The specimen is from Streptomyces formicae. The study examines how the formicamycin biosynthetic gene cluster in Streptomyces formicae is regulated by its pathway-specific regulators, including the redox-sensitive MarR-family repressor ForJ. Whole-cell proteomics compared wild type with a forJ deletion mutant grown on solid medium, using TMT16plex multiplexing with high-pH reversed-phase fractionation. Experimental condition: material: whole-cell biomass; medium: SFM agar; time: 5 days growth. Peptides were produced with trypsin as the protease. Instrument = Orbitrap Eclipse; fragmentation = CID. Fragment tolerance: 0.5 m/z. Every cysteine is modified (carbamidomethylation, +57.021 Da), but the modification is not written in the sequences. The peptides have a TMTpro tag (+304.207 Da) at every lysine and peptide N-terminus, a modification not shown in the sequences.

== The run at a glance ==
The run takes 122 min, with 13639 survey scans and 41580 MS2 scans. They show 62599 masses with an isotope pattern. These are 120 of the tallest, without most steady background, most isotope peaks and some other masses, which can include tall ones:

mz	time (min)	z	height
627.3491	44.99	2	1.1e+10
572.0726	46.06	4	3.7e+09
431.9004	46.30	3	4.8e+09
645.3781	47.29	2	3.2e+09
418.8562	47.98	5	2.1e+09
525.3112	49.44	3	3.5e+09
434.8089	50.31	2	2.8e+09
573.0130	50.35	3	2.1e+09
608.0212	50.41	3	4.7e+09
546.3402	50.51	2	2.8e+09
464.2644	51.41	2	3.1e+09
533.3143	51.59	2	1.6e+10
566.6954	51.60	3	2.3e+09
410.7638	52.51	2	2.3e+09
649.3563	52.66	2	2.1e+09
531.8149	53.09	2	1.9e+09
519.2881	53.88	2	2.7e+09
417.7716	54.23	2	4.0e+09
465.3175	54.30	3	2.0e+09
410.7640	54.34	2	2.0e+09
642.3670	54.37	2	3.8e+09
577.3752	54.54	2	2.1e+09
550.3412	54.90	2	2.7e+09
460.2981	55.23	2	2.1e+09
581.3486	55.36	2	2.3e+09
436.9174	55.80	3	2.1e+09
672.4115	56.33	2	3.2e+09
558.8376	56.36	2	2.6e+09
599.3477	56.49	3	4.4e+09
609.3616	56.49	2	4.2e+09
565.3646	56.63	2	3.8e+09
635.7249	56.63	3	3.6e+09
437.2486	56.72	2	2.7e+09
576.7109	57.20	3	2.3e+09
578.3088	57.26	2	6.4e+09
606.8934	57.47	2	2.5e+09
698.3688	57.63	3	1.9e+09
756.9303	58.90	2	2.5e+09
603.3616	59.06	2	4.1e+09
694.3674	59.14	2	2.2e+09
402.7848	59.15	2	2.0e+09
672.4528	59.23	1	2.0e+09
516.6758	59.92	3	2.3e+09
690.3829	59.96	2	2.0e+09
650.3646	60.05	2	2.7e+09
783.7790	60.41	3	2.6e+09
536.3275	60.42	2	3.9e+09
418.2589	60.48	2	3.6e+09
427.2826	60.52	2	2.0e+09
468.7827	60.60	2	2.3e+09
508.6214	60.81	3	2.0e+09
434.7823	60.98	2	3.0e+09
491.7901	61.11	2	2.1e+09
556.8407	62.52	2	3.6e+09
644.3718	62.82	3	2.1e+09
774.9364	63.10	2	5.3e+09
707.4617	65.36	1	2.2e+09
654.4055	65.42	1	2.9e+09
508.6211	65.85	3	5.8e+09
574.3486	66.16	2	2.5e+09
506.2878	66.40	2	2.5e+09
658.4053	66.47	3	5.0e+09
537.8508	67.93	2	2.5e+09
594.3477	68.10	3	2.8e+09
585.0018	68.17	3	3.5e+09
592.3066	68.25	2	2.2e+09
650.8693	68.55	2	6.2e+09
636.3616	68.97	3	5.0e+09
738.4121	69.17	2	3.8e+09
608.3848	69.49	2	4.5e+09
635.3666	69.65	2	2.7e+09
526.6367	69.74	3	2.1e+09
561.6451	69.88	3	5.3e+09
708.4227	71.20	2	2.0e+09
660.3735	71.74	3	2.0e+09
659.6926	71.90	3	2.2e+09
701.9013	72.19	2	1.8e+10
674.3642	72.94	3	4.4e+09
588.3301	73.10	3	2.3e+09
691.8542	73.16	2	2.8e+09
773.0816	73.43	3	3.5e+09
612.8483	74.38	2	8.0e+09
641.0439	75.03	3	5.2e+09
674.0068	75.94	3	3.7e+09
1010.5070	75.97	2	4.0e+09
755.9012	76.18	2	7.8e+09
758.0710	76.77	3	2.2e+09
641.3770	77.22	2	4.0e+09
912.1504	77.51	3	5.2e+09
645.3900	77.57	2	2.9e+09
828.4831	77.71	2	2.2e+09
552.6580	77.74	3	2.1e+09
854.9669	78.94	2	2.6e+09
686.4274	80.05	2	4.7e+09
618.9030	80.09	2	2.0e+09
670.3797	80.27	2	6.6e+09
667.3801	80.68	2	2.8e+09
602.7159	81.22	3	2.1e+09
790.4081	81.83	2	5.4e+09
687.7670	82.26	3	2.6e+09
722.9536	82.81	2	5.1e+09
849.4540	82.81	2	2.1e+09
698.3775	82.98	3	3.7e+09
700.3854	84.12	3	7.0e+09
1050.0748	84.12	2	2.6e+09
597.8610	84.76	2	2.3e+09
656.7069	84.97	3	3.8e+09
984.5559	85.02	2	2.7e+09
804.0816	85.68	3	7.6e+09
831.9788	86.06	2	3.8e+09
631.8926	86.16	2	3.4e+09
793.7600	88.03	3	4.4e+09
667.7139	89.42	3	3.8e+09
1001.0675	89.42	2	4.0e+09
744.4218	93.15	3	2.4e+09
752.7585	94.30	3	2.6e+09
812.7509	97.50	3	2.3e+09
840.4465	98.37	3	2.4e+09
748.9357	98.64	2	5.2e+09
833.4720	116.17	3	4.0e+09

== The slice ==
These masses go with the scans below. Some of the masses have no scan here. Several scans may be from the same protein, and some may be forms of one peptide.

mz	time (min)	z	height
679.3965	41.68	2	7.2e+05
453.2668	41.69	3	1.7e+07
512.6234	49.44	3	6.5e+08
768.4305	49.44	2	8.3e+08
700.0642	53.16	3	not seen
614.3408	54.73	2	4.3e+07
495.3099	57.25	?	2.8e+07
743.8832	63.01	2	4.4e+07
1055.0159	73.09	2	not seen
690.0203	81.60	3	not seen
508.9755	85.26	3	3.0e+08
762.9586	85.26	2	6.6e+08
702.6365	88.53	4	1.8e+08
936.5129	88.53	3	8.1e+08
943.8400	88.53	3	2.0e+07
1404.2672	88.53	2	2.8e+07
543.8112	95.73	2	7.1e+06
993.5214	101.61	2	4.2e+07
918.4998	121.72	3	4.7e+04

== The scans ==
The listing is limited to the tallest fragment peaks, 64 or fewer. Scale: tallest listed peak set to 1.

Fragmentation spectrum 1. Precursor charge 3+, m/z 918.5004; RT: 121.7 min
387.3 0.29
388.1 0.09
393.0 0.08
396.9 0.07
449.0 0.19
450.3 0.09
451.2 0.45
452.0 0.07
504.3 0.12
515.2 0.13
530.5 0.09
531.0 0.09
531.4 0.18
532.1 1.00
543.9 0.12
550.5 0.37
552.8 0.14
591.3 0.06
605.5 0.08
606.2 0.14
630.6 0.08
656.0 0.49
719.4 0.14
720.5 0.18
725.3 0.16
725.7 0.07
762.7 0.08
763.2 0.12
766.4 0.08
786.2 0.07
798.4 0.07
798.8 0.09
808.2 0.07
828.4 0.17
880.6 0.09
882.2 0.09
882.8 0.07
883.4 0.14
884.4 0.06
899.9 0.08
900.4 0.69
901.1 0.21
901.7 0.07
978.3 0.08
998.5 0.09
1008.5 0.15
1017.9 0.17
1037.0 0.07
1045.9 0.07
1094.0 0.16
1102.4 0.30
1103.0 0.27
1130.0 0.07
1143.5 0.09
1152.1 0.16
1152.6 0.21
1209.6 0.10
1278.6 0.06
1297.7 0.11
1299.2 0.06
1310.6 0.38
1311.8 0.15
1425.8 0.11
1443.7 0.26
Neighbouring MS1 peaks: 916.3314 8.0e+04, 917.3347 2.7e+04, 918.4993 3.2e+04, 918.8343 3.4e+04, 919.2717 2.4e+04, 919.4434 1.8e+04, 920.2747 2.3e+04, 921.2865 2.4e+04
Peaks accounted for: y1 +K at 451.2; y2 +V at 550.5; y4 +GI at 720.5; y5 +Y at 883.4; y6 +D at 998.5; y9 +PTN at 1310.6; y9++ at 656.0; b3 +TTV at 606.2; b4 +L at 719.4; b10 at 1209.6; b10++ at 605.5; b12 +SF at 1443.7; b18++ at 1045.9; b19++ +I at 1102.4; b20++ +V at 1152.1; b11-H2O at 1278.6; b17-H2O++ at 1008.5; b18-H2O++ at 1037.0; y17++ or b17++ at 1017.9; y5 isotope at 884.4
Proposed peptide: TTVLGTTSGSSFPTNDYGIVK
ID confidence: 99%

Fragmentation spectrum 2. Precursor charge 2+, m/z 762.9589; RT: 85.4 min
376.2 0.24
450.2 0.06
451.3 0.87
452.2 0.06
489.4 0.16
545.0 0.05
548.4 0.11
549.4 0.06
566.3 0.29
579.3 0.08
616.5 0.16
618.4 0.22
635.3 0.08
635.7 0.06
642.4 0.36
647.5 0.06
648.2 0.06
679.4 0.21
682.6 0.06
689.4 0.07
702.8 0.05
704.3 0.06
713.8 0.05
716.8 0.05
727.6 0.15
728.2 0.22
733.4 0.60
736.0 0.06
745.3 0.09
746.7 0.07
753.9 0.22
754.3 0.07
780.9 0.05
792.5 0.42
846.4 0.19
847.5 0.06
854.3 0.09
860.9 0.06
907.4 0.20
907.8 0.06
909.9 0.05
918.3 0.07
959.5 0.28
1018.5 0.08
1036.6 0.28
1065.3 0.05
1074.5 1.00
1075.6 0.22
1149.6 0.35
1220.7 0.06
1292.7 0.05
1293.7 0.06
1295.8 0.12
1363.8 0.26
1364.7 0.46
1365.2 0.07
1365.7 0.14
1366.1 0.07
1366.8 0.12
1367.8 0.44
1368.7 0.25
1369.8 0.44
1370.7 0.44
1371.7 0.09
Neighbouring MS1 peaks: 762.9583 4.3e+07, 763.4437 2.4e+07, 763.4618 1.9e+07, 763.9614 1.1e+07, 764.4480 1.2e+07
Peaks accounted for: y1 +K at 451.3; y2 +D at 566.3; y3 +L at 679.4; y4 +L at 792.5; y5 +D at 907.4; y6 +E at 1036.6; y7 +I at 1149.6; b1 +A at 376.2; b2 +I at 489.4; b3 +E at 618.4; b4 +D at 733.4; b5 +L at 846.4; b6 +L at 959.5; b7 +D at 1074.5; y2-H2O at 548.4; y6-H2O at 1018.5; p-H2O++ at 753.9; y1 isotope at 452.2; b5 isotope at 847.5; b7 isotope at 1075.6
Proposed peptide: AIEDLLDK
ID confidence: 99%

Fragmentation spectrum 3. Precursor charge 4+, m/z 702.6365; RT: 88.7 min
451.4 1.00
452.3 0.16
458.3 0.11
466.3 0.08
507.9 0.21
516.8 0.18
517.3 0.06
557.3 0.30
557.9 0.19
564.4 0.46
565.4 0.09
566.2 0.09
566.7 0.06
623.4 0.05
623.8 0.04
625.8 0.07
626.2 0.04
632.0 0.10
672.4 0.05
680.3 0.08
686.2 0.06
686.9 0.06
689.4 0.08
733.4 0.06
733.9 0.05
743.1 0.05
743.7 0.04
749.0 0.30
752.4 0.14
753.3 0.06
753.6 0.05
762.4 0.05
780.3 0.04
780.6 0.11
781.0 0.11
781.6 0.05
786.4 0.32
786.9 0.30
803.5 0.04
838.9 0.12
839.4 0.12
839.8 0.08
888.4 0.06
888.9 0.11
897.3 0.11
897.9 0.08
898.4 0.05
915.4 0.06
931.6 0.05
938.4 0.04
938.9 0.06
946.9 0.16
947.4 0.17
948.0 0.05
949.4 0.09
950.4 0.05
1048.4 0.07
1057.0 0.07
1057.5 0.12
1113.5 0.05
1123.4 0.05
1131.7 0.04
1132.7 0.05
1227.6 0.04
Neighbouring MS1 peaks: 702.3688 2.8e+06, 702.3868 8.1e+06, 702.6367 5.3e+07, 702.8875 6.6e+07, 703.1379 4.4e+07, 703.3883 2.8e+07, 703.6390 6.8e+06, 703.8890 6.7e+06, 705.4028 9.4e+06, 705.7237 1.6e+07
Peaks accounted for: y1 +K at 451.4; y2 +I at 564.4; y4 +GM at 752.4; y5 +Y at 915.4; y5++ at 458.3; y6++ +V at 507.9; y7++ +V at 557.3; b4 at 689.4; b5 +N at 803.5; b6 +Q at 931.6; b8 +TV at 1131.7; b11++ +NYG at 733.4; b15++ at 897.9; b16++ +V at 947.4; b18++ +YG at 1057.5; b5-NH3 at 786.4; b9-H2O at 1227.6; y13++ or b14-H2O++ at 838.9; y1 isotope at 452.3; y2 isotope at 565.4; y4 isotope at 753.3
Proposed peptide: VTALNQTVNYGGGDVVYGMIK
ID confidence: 99%

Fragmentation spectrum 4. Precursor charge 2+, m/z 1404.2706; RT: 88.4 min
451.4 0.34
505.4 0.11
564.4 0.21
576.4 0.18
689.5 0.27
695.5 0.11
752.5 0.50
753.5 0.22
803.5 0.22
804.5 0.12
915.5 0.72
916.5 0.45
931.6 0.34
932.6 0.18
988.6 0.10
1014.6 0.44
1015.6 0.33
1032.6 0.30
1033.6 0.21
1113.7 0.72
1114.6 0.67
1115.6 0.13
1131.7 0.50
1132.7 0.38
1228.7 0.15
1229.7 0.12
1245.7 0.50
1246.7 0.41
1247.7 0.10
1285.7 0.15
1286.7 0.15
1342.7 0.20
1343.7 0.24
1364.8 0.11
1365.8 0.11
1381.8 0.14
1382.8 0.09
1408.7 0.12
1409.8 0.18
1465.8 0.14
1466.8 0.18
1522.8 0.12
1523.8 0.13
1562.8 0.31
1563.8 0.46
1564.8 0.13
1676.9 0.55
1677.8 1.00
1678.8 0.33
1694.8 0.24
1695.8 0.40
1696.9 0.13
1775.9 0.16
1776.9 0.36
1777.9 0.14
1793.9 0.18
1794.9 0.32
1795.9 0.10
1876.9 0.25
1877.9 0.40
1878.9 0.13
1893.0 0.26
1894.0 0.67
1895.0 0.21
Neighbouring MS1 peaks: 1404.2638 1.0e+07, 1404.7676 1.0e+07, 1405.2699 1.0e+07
Same neutral mass as scan 3, at another charge and at about the same time. The peaks in common include scan 3's b4, b5, b6, b8, y1, y2, y4 and y5.
Peaks accounted for: y1 +K at 451.4; y2 +I at 564.4; y3 +M at 695.5; y4 +G at 752.5; y5 +Y at 915.5; y6 +V at 1014.6; y7 +V at 1113.7; y9 +GD at 1285.7; y10 +G at 1342.7; y12 +YG at 1562.8; y13 +N at 1676.9; y14 +V at 1775.9; y15 +T at 1876.9; b2 +VT at 505.4; b3 +A at 576.4; b4 +L at 689.5; b5 +N at 803.5; b6 +Q at 931.6; b7 +T at 1032.6; b8 +V at 1131.7; b9 +N at 1245.7; b10 +Y at 1408.7; b11 +G at 1465.8; b12 +G at 1522.8; b14 +GD at 1694.8; b15 +V at 1793.9; b16 +V at 1893.0; y11-H2O at 1381.8; b14-NH3 at 1677.8; b15-NH3 at 1776.9; y8 or b9-NH3 at 1228.7; y4 isotope at 753.5; b5 isotope at 804.5; y5 isotope at 916.5; b6 isotope at 932.6; y6 isotope at 1015.6; b7 isotope at 1033.6; b8 isotope at 1132.7; b9 isotope at 1246.7; y9 isotope at 1286.7; b12 isotope at 1523.8; b14-NH3 isotope at 1678.8; b15-NH3 isotope at 1777.9
Proposed peptide: VTALNQTVNYGGGDVVYGMIK
ID confidence: 99%

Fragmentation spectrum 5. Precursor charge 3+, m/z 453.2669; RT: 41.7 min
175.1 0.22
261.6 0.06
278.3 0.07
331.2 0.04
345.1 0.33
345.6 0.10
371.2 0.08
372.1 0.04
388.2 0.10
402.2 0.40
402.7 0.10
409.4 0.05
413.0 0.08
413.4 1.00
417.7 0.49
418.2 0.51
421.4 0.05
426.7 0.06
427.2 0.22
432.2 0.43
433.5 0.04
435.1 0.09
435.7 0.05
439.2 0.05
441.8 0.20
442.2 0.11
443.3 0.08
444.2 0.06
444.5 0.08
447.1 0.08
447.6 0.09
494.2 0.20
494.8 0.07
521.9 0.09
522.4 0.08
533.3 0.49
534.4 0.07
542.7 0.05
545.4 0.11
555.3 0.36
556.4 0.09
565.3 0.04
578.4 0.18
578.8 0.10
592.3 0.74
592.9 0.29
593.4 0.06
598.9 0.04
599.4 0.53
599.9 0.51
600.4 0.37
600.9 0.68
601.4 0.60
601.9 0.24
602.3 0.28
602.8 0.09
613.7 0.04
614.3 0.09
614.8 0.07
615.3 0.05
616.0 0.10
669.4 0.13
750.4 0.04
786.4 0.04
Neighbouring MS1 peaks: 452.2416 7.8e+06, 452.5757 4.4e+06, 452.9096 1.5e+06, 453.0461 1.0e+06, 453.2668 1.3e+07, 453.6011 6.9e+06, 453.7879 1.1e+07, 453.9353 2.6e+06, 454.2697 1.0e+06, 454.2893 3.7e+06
Peaks accounted for: y1 +R at 175.1; y3 +PV at 371.2; y5 +PS at 555.3; y5++ at 278.3; y6 +N at 669.4; y7++ +R at 413.4; b1 +I at 418.2; b2 +D at 533.3; b3++ +R at 345.1; b4++ +N at 402.2; b6++ +PS at 494.2; b7++ +P at 542.7; b8++ +V at 592.3; b5-H2O++ at 441.8; b2 isotope at 534.4; y5 isotope at 556.4
Proposed peptide: IDRNPSPVR
ID confidence: 99%

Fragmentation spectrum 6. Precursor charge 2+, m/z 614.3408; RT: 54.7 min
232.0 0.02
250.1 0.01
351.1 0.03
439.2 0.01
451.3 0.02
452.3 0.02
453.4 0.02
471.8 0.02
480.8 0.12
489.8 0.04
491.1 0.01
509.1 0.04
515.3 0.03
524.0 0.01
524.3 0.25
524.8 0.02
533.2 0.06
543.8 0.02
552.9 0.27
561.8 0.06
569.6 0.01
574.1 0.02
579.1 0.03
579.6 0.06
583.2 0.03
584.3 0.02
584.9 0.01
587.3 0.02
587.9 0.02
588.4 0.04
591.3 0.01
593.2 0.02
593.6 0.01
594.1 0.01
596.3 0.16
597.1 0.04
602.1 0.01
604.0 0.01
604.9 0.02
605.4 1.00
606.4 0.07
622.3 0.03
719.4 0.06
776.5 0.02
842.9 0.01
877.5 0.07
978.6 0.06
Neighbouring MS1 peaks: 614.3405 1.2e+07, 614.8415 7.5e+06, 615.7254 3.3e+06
Peaks accounted for: y3 +SGS at 250.1; y4 +T at 351.1; y5 +T at 452.3; y6 +G at 509.1; y7 +L at 622.3; b3 +TTV at 606.4; b4 +L at 719.4; b5 +G at 776.5; b6 +T at 877.5; b7 +T at 978.6; b3-H2O at 588.4; p-H2O++ at 605.4
Proposed peptide: TTVLGTTSGS
ID confidence: 99%

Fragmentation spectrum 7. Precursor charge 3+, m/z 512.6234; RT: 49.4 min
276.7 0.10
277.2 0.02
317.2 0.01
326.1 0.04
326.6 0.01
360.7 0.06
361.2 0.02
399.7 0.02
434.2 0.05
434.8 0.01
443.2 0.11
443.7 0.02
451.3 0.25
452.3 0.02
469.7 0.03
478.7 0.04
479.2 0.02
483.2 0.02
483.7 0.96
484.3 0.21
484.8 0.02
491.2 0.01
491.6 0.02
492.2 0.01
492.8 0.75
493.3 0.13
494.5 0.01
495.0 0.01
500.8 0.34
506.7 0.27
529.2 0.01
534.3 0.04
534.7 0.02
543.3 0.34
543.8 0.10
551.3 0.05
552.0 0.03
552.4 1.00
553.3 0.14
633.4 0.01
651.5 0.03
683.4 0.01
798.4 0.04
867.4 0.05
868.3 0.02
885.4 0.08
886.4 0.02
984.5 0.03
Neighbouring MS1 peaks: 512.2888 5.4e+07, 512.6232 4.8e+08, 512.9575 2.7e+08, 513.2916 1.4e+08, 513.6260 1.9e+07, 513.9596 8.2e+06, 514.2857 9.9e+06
Peaks accounted for: y1 +K at 451.3; y2 +T at 552.4; y2++ at 276.7; y3 +V at 651.5; y3++ at 326.1; y6++ +NN(deam)S at 484.3; b4 at 798.4; b4++ at 399.7; b5 +S at 885.4; b5++ at 443.2; b6 +V at 984.5; b6++ at 492.8; b7++ +T at 543.3; b2-H2O at 551.3; b5-H2O at 867.4; p-H2O+++ at 506.7; y1 isotope at 452.3; y2 isotope at 553.3; b5-H2O isotope at 868.3; b5 isotope at 886.4
Proposed peptide: YTNN(deam)SVTK
ID confidence: 80%
Also possible: YTN(deam)NSVTK, 15%
Localization is not certain.

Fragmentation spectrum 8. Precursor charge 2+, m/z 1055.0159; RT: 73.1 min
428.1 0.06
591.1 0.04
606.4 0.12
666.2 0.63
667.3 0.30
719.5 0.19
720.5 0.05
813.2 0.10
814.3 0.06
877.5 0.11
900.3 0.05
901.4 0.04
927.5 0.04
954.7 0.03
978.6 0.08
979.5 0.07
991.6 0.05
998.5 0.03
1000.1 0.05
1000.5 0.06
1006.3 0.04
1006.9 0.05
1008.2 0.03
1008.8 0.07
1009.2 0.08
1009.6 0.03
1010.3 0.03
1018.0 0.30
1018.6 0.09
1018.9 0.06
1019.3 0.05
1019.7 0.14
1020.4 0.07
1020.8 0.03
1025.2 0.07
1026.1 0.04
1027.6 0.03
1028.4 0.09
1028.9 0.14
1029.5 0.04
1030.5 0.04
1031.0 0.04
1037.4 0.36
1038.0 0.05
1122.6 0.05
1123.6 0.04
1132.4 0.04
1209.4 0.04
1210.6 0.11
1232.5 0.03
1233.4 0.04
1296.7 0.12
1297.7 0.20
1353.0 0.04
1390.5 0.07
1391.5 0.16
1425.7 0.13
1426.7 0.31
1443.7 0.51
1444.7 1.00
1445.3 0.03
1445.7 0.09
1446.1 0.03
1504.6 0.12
Against scan 1, the neutral mass is about 644.46 Da lighter. The peaks in common include that scan's b3, b4 and b12. Shifted by that mass: scan 1's y9 to 666.2 (y6 here).
Peaks accounted for: y6 at 666.2; y7 +F at 813.2; y8 +S at 900.3; y12 at 1232.5; y14 +GT at 1390.5; b3 +TTV at 606.4; b4 +L at 719.5; b6 +GT at 877.5; b7 +T at 978.6; b9 +SG at 1122.6; b11 +SS at 1296.7; b12 +F at 1443.7; b12-H2O at 1425.7; y6 isotope at 667.3; b4 isotope at 720.5; y7 isotope at 814.3; b7 isotope at 979.5; b9 isotope at 1123.6
Proposed peptide: TTVLGTTSGSSFPTNDYG
ID confidence: 90%

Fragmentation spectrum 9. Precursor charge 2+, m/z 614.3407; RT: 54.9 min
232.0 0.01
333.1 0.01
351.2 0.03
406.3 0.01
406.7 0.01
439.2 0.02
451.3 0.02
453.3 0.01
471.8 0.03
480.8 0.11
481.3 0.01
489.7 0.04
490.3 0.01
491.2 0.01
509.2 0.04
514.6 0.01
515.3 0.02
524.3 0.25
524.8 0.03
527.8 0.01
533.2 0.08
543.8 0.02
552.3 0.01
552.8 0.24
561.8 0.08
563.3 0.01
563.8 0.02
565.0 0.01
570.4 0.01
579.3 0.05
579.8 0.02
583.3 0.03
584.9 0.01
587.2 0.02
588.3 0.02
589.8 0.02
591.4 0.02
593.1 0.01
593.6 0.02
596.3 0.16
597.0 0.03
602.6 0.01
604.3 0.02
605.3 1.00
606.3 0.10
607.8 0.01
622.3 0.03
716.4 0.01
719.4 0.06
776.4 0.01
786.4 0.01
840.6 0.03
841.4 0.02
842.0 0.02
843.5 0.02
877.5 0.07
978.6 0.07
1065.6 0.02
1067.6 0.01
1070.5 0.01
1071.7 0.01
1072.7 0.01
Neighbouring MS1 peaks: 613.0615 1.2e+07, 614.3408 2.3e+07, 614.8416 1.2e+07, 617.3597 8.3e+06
The same precursor as scan 6 and at about the same time. The peaks in common include that scan's b3, b4, b6, b7, y4, y6 and y7.
Peaks accounted for: y4 at 351.2; y6 +GT at 509.2; y7 +L at 622.3; b3 +TTV at 606.3; b4 +L at 719.4; b6 +GT at 877.5; b7 +T at 978.6; p-H2O++ at 605.3
Proposed peptide: TTVLGTTSGS
ID confidence: 99%

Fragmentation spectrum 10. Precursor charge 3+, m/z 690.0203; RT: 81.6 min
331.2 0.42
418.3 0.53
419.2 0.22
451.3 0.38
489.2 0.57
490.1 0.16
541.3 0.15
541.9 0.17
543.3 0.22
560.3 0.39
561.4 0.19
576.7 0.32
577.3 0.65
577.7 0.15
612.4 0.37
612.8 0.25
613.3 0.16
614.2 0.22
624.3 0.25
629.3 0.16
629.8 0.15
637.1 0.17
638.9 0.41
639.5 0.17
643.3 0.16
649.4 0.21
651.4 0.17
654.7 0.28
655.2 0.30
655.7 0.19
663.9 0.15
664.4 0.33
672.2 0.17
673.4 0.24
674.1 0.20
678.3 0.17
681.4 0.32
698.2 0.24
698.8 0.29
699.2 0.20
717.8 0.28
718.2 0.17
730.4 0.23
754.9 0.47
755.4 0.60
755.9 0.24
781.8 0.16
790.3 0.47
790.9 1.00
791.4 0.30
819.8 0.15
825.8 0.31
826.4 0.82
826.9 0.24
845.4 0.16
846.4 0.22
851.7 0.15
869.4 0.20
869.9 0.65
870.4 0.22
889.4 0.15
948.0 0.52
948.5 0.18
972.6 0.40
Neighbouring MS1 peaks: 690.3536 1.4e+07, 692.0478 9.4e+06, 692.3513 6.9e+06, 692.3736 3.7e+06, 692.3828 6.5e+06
Peaks accounted for: y3 +GVR at 331.2; y4 +S at 418.3; y5 +A at 489.2; y6 +A at 560.3; y7 +L at 673.4; y8 +G at 730.4; y9 +D at 845.4; y13++ at 638.9; b9++ at 612.4; b11++ +DG at 698.2; b12++ +L at 754.9; b13++ +A at 790.9; b14++ +A at 826.4; b15++ +S at 869.4; b17++ +GV at 948.0; y6-NH3 at 543.3; y5 isotope at 490.1; y6 isotope at 561.4
Proposed peptide: MVSVACEAADGLAASGVR
ID confidence: 99%

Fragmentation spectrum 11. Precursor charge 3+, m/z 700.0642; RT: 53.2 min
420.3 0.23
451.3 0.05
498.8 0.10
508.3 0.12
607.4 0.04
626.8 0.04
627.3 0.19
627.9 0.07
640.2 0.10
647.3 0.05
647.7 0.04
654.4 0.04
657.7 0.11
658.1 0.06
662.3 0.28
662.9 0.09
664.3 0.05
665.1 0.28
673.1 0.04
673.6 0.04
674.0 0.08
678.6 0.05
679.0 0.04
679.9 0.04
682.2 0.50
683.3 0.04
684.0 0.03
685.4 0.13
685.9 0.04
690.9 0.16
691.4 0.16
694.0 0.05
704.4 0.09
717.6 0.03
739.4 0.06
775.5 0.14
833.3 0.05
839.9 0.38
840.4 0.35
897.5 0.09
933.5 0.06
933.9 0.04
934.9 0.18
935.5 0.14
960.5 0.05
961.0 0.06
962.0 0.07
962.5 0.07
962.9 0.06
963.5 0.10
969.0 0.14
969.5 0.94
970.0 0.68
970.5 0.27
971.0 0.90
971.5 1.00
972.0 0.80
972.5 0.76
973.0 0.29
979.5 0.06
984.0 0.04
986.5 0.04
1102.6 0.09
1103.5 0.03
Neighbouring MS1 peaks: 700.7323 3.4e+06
Peaks accounted for: y1 +K at 451.3; y2 +G at 508.3; y3 +V at 607.4; y4 +P at 704.4; y5 +A at 775.5; y8 +PTE at 1102.6; y13++ at 839.9; b1 +D at 420.3; b3 +GY at 640.2; b4 +V at 739.4; b5 +T at 840.4; b6++ +R at 498.8; b9++ +PTE at 662.3; b6-NH3 at 979.5; y8 isotope at 1103.5
Proposed peptide: DGYVTRPTEAPVGK
ID confidence: 90%

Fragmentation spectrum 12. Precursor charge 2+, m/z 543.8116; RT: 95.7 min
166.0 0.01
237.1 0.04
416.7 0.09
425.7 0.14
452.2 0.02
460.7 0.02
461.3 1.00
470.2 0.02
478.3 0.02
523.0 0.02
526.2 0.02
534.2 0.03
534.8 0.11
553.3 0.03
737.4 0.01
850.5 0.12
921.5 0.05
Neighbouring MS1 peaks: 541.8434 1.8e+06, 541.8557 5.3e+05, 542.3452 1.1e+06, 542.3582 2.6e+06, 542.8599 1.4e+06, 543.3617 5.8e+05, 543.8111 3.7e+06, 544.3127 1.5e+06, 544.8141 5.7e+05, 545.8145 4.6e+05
Peaks accounted for: y1 +F at 166.0; y2 +A at 237.1; y5 +PSL at 534.2; b1 +F at 452.2; b2 +T at 553.3; b4 +PS at 737.4; b5 +L at 850.5; b6 +A at 921.5; p-H2O++ at 534.8
Proposed peptide: FTPSLAF
ID confidence: 99%

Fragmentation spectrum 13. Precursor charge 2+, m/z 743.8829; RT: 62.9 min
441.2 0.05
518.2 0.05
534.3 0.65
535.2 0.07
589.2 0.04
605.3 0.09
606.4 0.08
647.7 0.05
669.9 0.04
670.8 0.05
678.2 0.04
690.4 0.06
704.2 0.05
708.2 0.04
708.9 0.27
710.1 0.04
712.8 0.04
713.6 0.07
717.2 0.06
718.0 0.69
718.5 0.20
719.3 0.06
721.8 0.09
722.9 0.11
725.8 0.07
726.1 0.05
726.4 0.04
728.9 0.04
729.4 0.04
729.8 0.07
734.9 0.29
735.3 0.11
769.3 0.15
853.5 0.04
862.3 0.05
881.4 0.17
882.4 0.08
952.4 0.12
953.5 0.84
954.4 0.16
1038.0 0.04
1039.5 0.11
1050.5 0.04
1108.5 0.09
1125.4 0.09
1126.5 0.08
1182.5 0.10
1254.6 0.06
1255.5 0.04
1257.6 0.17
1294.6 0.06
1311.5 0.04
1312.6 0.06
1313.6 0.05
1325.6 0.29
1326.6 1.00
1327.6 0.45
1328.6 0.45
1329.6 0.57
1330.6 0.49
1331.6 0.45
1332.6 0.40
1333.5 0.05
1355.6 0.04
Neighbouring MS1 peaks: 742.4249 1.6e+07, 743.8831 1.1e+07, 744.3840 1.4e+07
Peaks accounted for: y6 at 769.3; y7 +I at 882.4; y8 +A at 953.5; y10 +GD at 1125.4; b3 +GGD at 534.3; b4 +A at 605.3; b6 +IY at 881.4; b7 +A at 952.4; b8 +S at 1039.5; b10 +SW at 1312.6; y4-NH3 at 518.2; y5-NH3 at 589.2; y9-H2O at 1050.5; b10-H2O at 1294.6; a5 at 690.4; a6 at 853.5; b9-H2O or y10-NH3 at 1108.5; p-H2O++ at 734.9; y8 isotope at 954.4; b10 isotope at 1313.6
Proposed peptide: GGDAIYASSWR
ID confidence: 99%

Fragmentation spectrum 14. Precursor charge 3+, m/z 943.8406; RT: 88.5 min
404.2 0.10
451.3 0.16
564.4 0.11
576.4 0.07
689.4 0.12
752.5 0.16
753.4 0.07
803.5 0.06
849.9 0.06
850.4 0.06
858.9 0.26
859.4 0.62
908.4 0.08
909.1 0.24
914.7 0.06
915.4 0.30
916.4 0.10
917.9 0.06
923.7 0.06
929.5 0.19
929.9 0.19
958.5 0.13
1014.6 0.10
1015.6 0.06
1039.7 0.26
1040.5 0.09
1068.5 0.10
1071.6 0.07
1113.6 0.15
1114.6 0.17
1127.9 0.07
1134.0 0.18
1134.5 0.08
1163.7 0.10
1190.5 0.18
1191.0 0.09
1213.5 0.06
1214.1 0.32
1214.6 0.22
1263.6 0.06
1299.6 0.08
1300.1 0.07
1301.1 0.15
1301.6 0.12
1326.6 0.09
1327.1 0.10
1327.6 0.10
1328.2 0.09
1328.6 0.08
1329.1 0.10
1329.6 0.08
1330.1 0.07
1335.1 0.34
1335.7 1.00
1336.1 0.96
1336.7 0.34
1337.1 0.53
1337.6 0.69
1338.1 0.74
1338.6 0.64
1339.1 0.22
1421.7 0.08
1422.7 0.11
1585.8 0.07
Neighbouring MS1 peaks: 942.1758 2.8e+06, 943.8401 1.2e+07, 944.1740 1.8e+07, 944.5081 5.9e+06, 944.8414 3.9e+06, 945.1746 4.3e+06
Peaks accounted for: y1 +K at 451.3; y2 +I at 564.4; y4 +GM at 752.5; y5 +Y at 915.4; y7 +VV at 1113.6; y11 at 1421.7; y18++ at 1127.9; y20++ +TA at 1214.1; b1 +V at 404.2; b3 +TA at 576.4; b4 +L at 689.4; b5 +N at 803.5; b14++ at 858.9; b15++ +V at 908.4; b16++ +V at 958.5; b17++ +Y at 1039.7; b18++ +G at 1068.5; b19++ +M at 1134.0; b20++ +I at 1190.5; b8-NH3 at 1114.6; y4 isotope at 753.4; y5 isotope at 916.4
Proposed peptide: VTALNQTVNYGGGDVVYGMIK with a sodium ion in place of a proton (+21.982 Da); the site is not settled
ID confidence: 40%
Also possible: something else, 60%

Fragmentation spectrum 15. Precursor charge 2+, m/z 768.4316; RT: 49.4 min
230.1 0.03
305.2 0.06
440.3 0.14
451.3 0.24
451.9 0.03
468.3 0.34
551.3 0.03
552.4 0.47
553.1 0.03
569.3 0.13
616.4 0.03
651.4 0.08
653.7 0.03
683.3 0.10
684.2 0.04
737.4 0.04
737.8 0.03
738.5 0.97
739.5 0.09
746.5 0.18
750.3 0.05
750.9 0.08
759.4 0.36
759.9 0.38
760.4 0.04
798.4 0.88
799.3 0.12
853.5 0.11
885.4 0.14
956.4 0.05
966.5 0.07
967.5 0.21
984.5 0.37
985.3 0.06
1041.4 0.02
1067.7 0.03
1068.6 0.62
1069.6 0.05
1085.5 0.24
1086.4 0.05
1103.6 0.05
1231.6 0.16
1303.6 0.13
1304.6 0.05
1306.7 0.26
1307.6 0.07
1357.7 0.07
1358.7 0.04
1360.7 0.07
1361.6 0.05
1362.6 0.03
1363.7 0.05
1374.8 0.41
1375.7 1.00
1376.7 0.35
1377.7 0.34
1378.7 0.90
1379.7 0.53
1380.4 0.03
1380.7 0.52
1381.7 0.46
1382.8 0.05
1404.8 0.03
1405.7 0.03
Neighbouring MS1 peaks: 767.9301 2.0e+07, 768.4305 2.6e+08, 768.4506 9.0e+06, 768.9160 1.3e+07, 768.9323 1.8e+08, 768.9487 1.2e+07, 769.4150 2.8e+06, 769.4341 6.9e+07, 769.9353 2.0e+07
Peaks accounted for: y1 +K at 451.3; y2 +T at 552.4; y3 +V at 651.4; y4 +S at 738.5; y5 +N(deam) at 853.5; y6 +N at 967.5; y7 +T at 1068.6; b1 +Y at 468.3; b2 +T at 569.3; b3 +N at 683.3; b4 +N(deam) at 798.4; b5 +S at 885.4; b6 +V at 984.5; b7 +T at 1085.5; b2-H2O at 551.3; b6-H2O at 966.5; a1 at 440.3; a6 at 956.4; p-H2O++ at 759.9; b3 isotope at 684.2; y4 isotope at 739.5; b4 isotope at 799.3; b6 isotope at 985.3; y7 isotope at 1069.6; b7 isotope at 1086.4
Proposed peptide: YTNN(deam)SVTK
ID confidence: 99%

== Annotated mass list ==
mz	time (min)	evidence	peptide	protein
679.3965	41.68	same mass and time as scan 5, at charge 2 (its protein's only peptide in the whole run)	IDRNPSPVR	Anti-anti-sigma factor, putative (A0A291QJ21) (rests on one peptide)
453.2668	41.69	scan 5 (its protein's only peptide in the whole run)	IDRNPSPVR	Anti-anti-sigma factor, putative (A0A291QJ21) (rests on one peptide)
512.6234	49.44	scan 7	YTNN(deam)SVTK (site uncertain)	Serine protease (A0A291Q580)
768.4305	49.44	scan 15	YTNN(deam)SVTK	Serine protease (A0A291Q580)
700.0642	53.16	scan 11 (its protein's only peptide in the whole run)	DGYVTRPTEAPVGK	Transcriptional regulator, MarR family (A0A291Q0Q0) (rests on one peptide)
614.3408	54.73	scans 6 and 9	TTVLGTTSGS	Serine protease (A0A291Q580)
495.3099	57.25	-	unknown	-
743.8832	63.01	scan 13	GGDAIYASSWR	Serine protease (A0A291Q580)
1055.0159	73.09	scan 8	TTVLGTTSGSSFPTNDYG	Serine protease (A0A291Q580)
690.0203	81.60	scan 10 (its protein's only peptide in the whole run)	MVSVACEAADGLAASGVR	Acetoin dehydrogenase E1 component beta-subunit (A0A291Q603) (rests on one peptide)
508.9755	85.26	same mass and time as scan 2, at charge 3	AIEDLLDK	rbfA
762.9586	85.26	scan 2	AIEDLLDK	rbfA
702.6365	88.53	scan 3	VTALNQTVNYGGGDVVYGMIK	Serine protease (A0A291Q580)
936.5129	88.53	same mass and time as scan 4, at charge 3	VTALNQTVNYGGGDVVYGMIK	Serine protease (A0A291Q580)
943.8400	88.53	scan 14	VTALNQTVNYGGGDVVYGMIK plus a sodium ion in place of a proton (+21.982 Da), site not determined (only a guess)	Serine protease (A0A291Q580), if the peptide is right
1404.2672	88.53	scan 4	VTALNQTVNYGGGDVVYGMIK	Serine protease (A0A291Q580)
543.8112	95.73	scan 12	FTPSLAF	rbfA
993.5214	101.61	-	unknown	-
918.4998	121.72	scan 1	TTVLGTTSGSSFPTNDYGIVK	Serine protease (A0A291Q580)

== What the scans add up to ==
- Scans 1, 3, 4, 6, 7, 8, 9, 13 and 15: 6 peptides of Serine protease (KY5_1625c, A0A291Q580). These scans cover residues 118-128, 163-191 and 226-246 of its 300 residues. Scan 14 may belong here too.
- Scans 2 and 12: 2 peptides of Ribosome-binding factor A (rbfA, A0A291QGN7). These scans cover residues 88-94 and 105-112 of its 149 residues.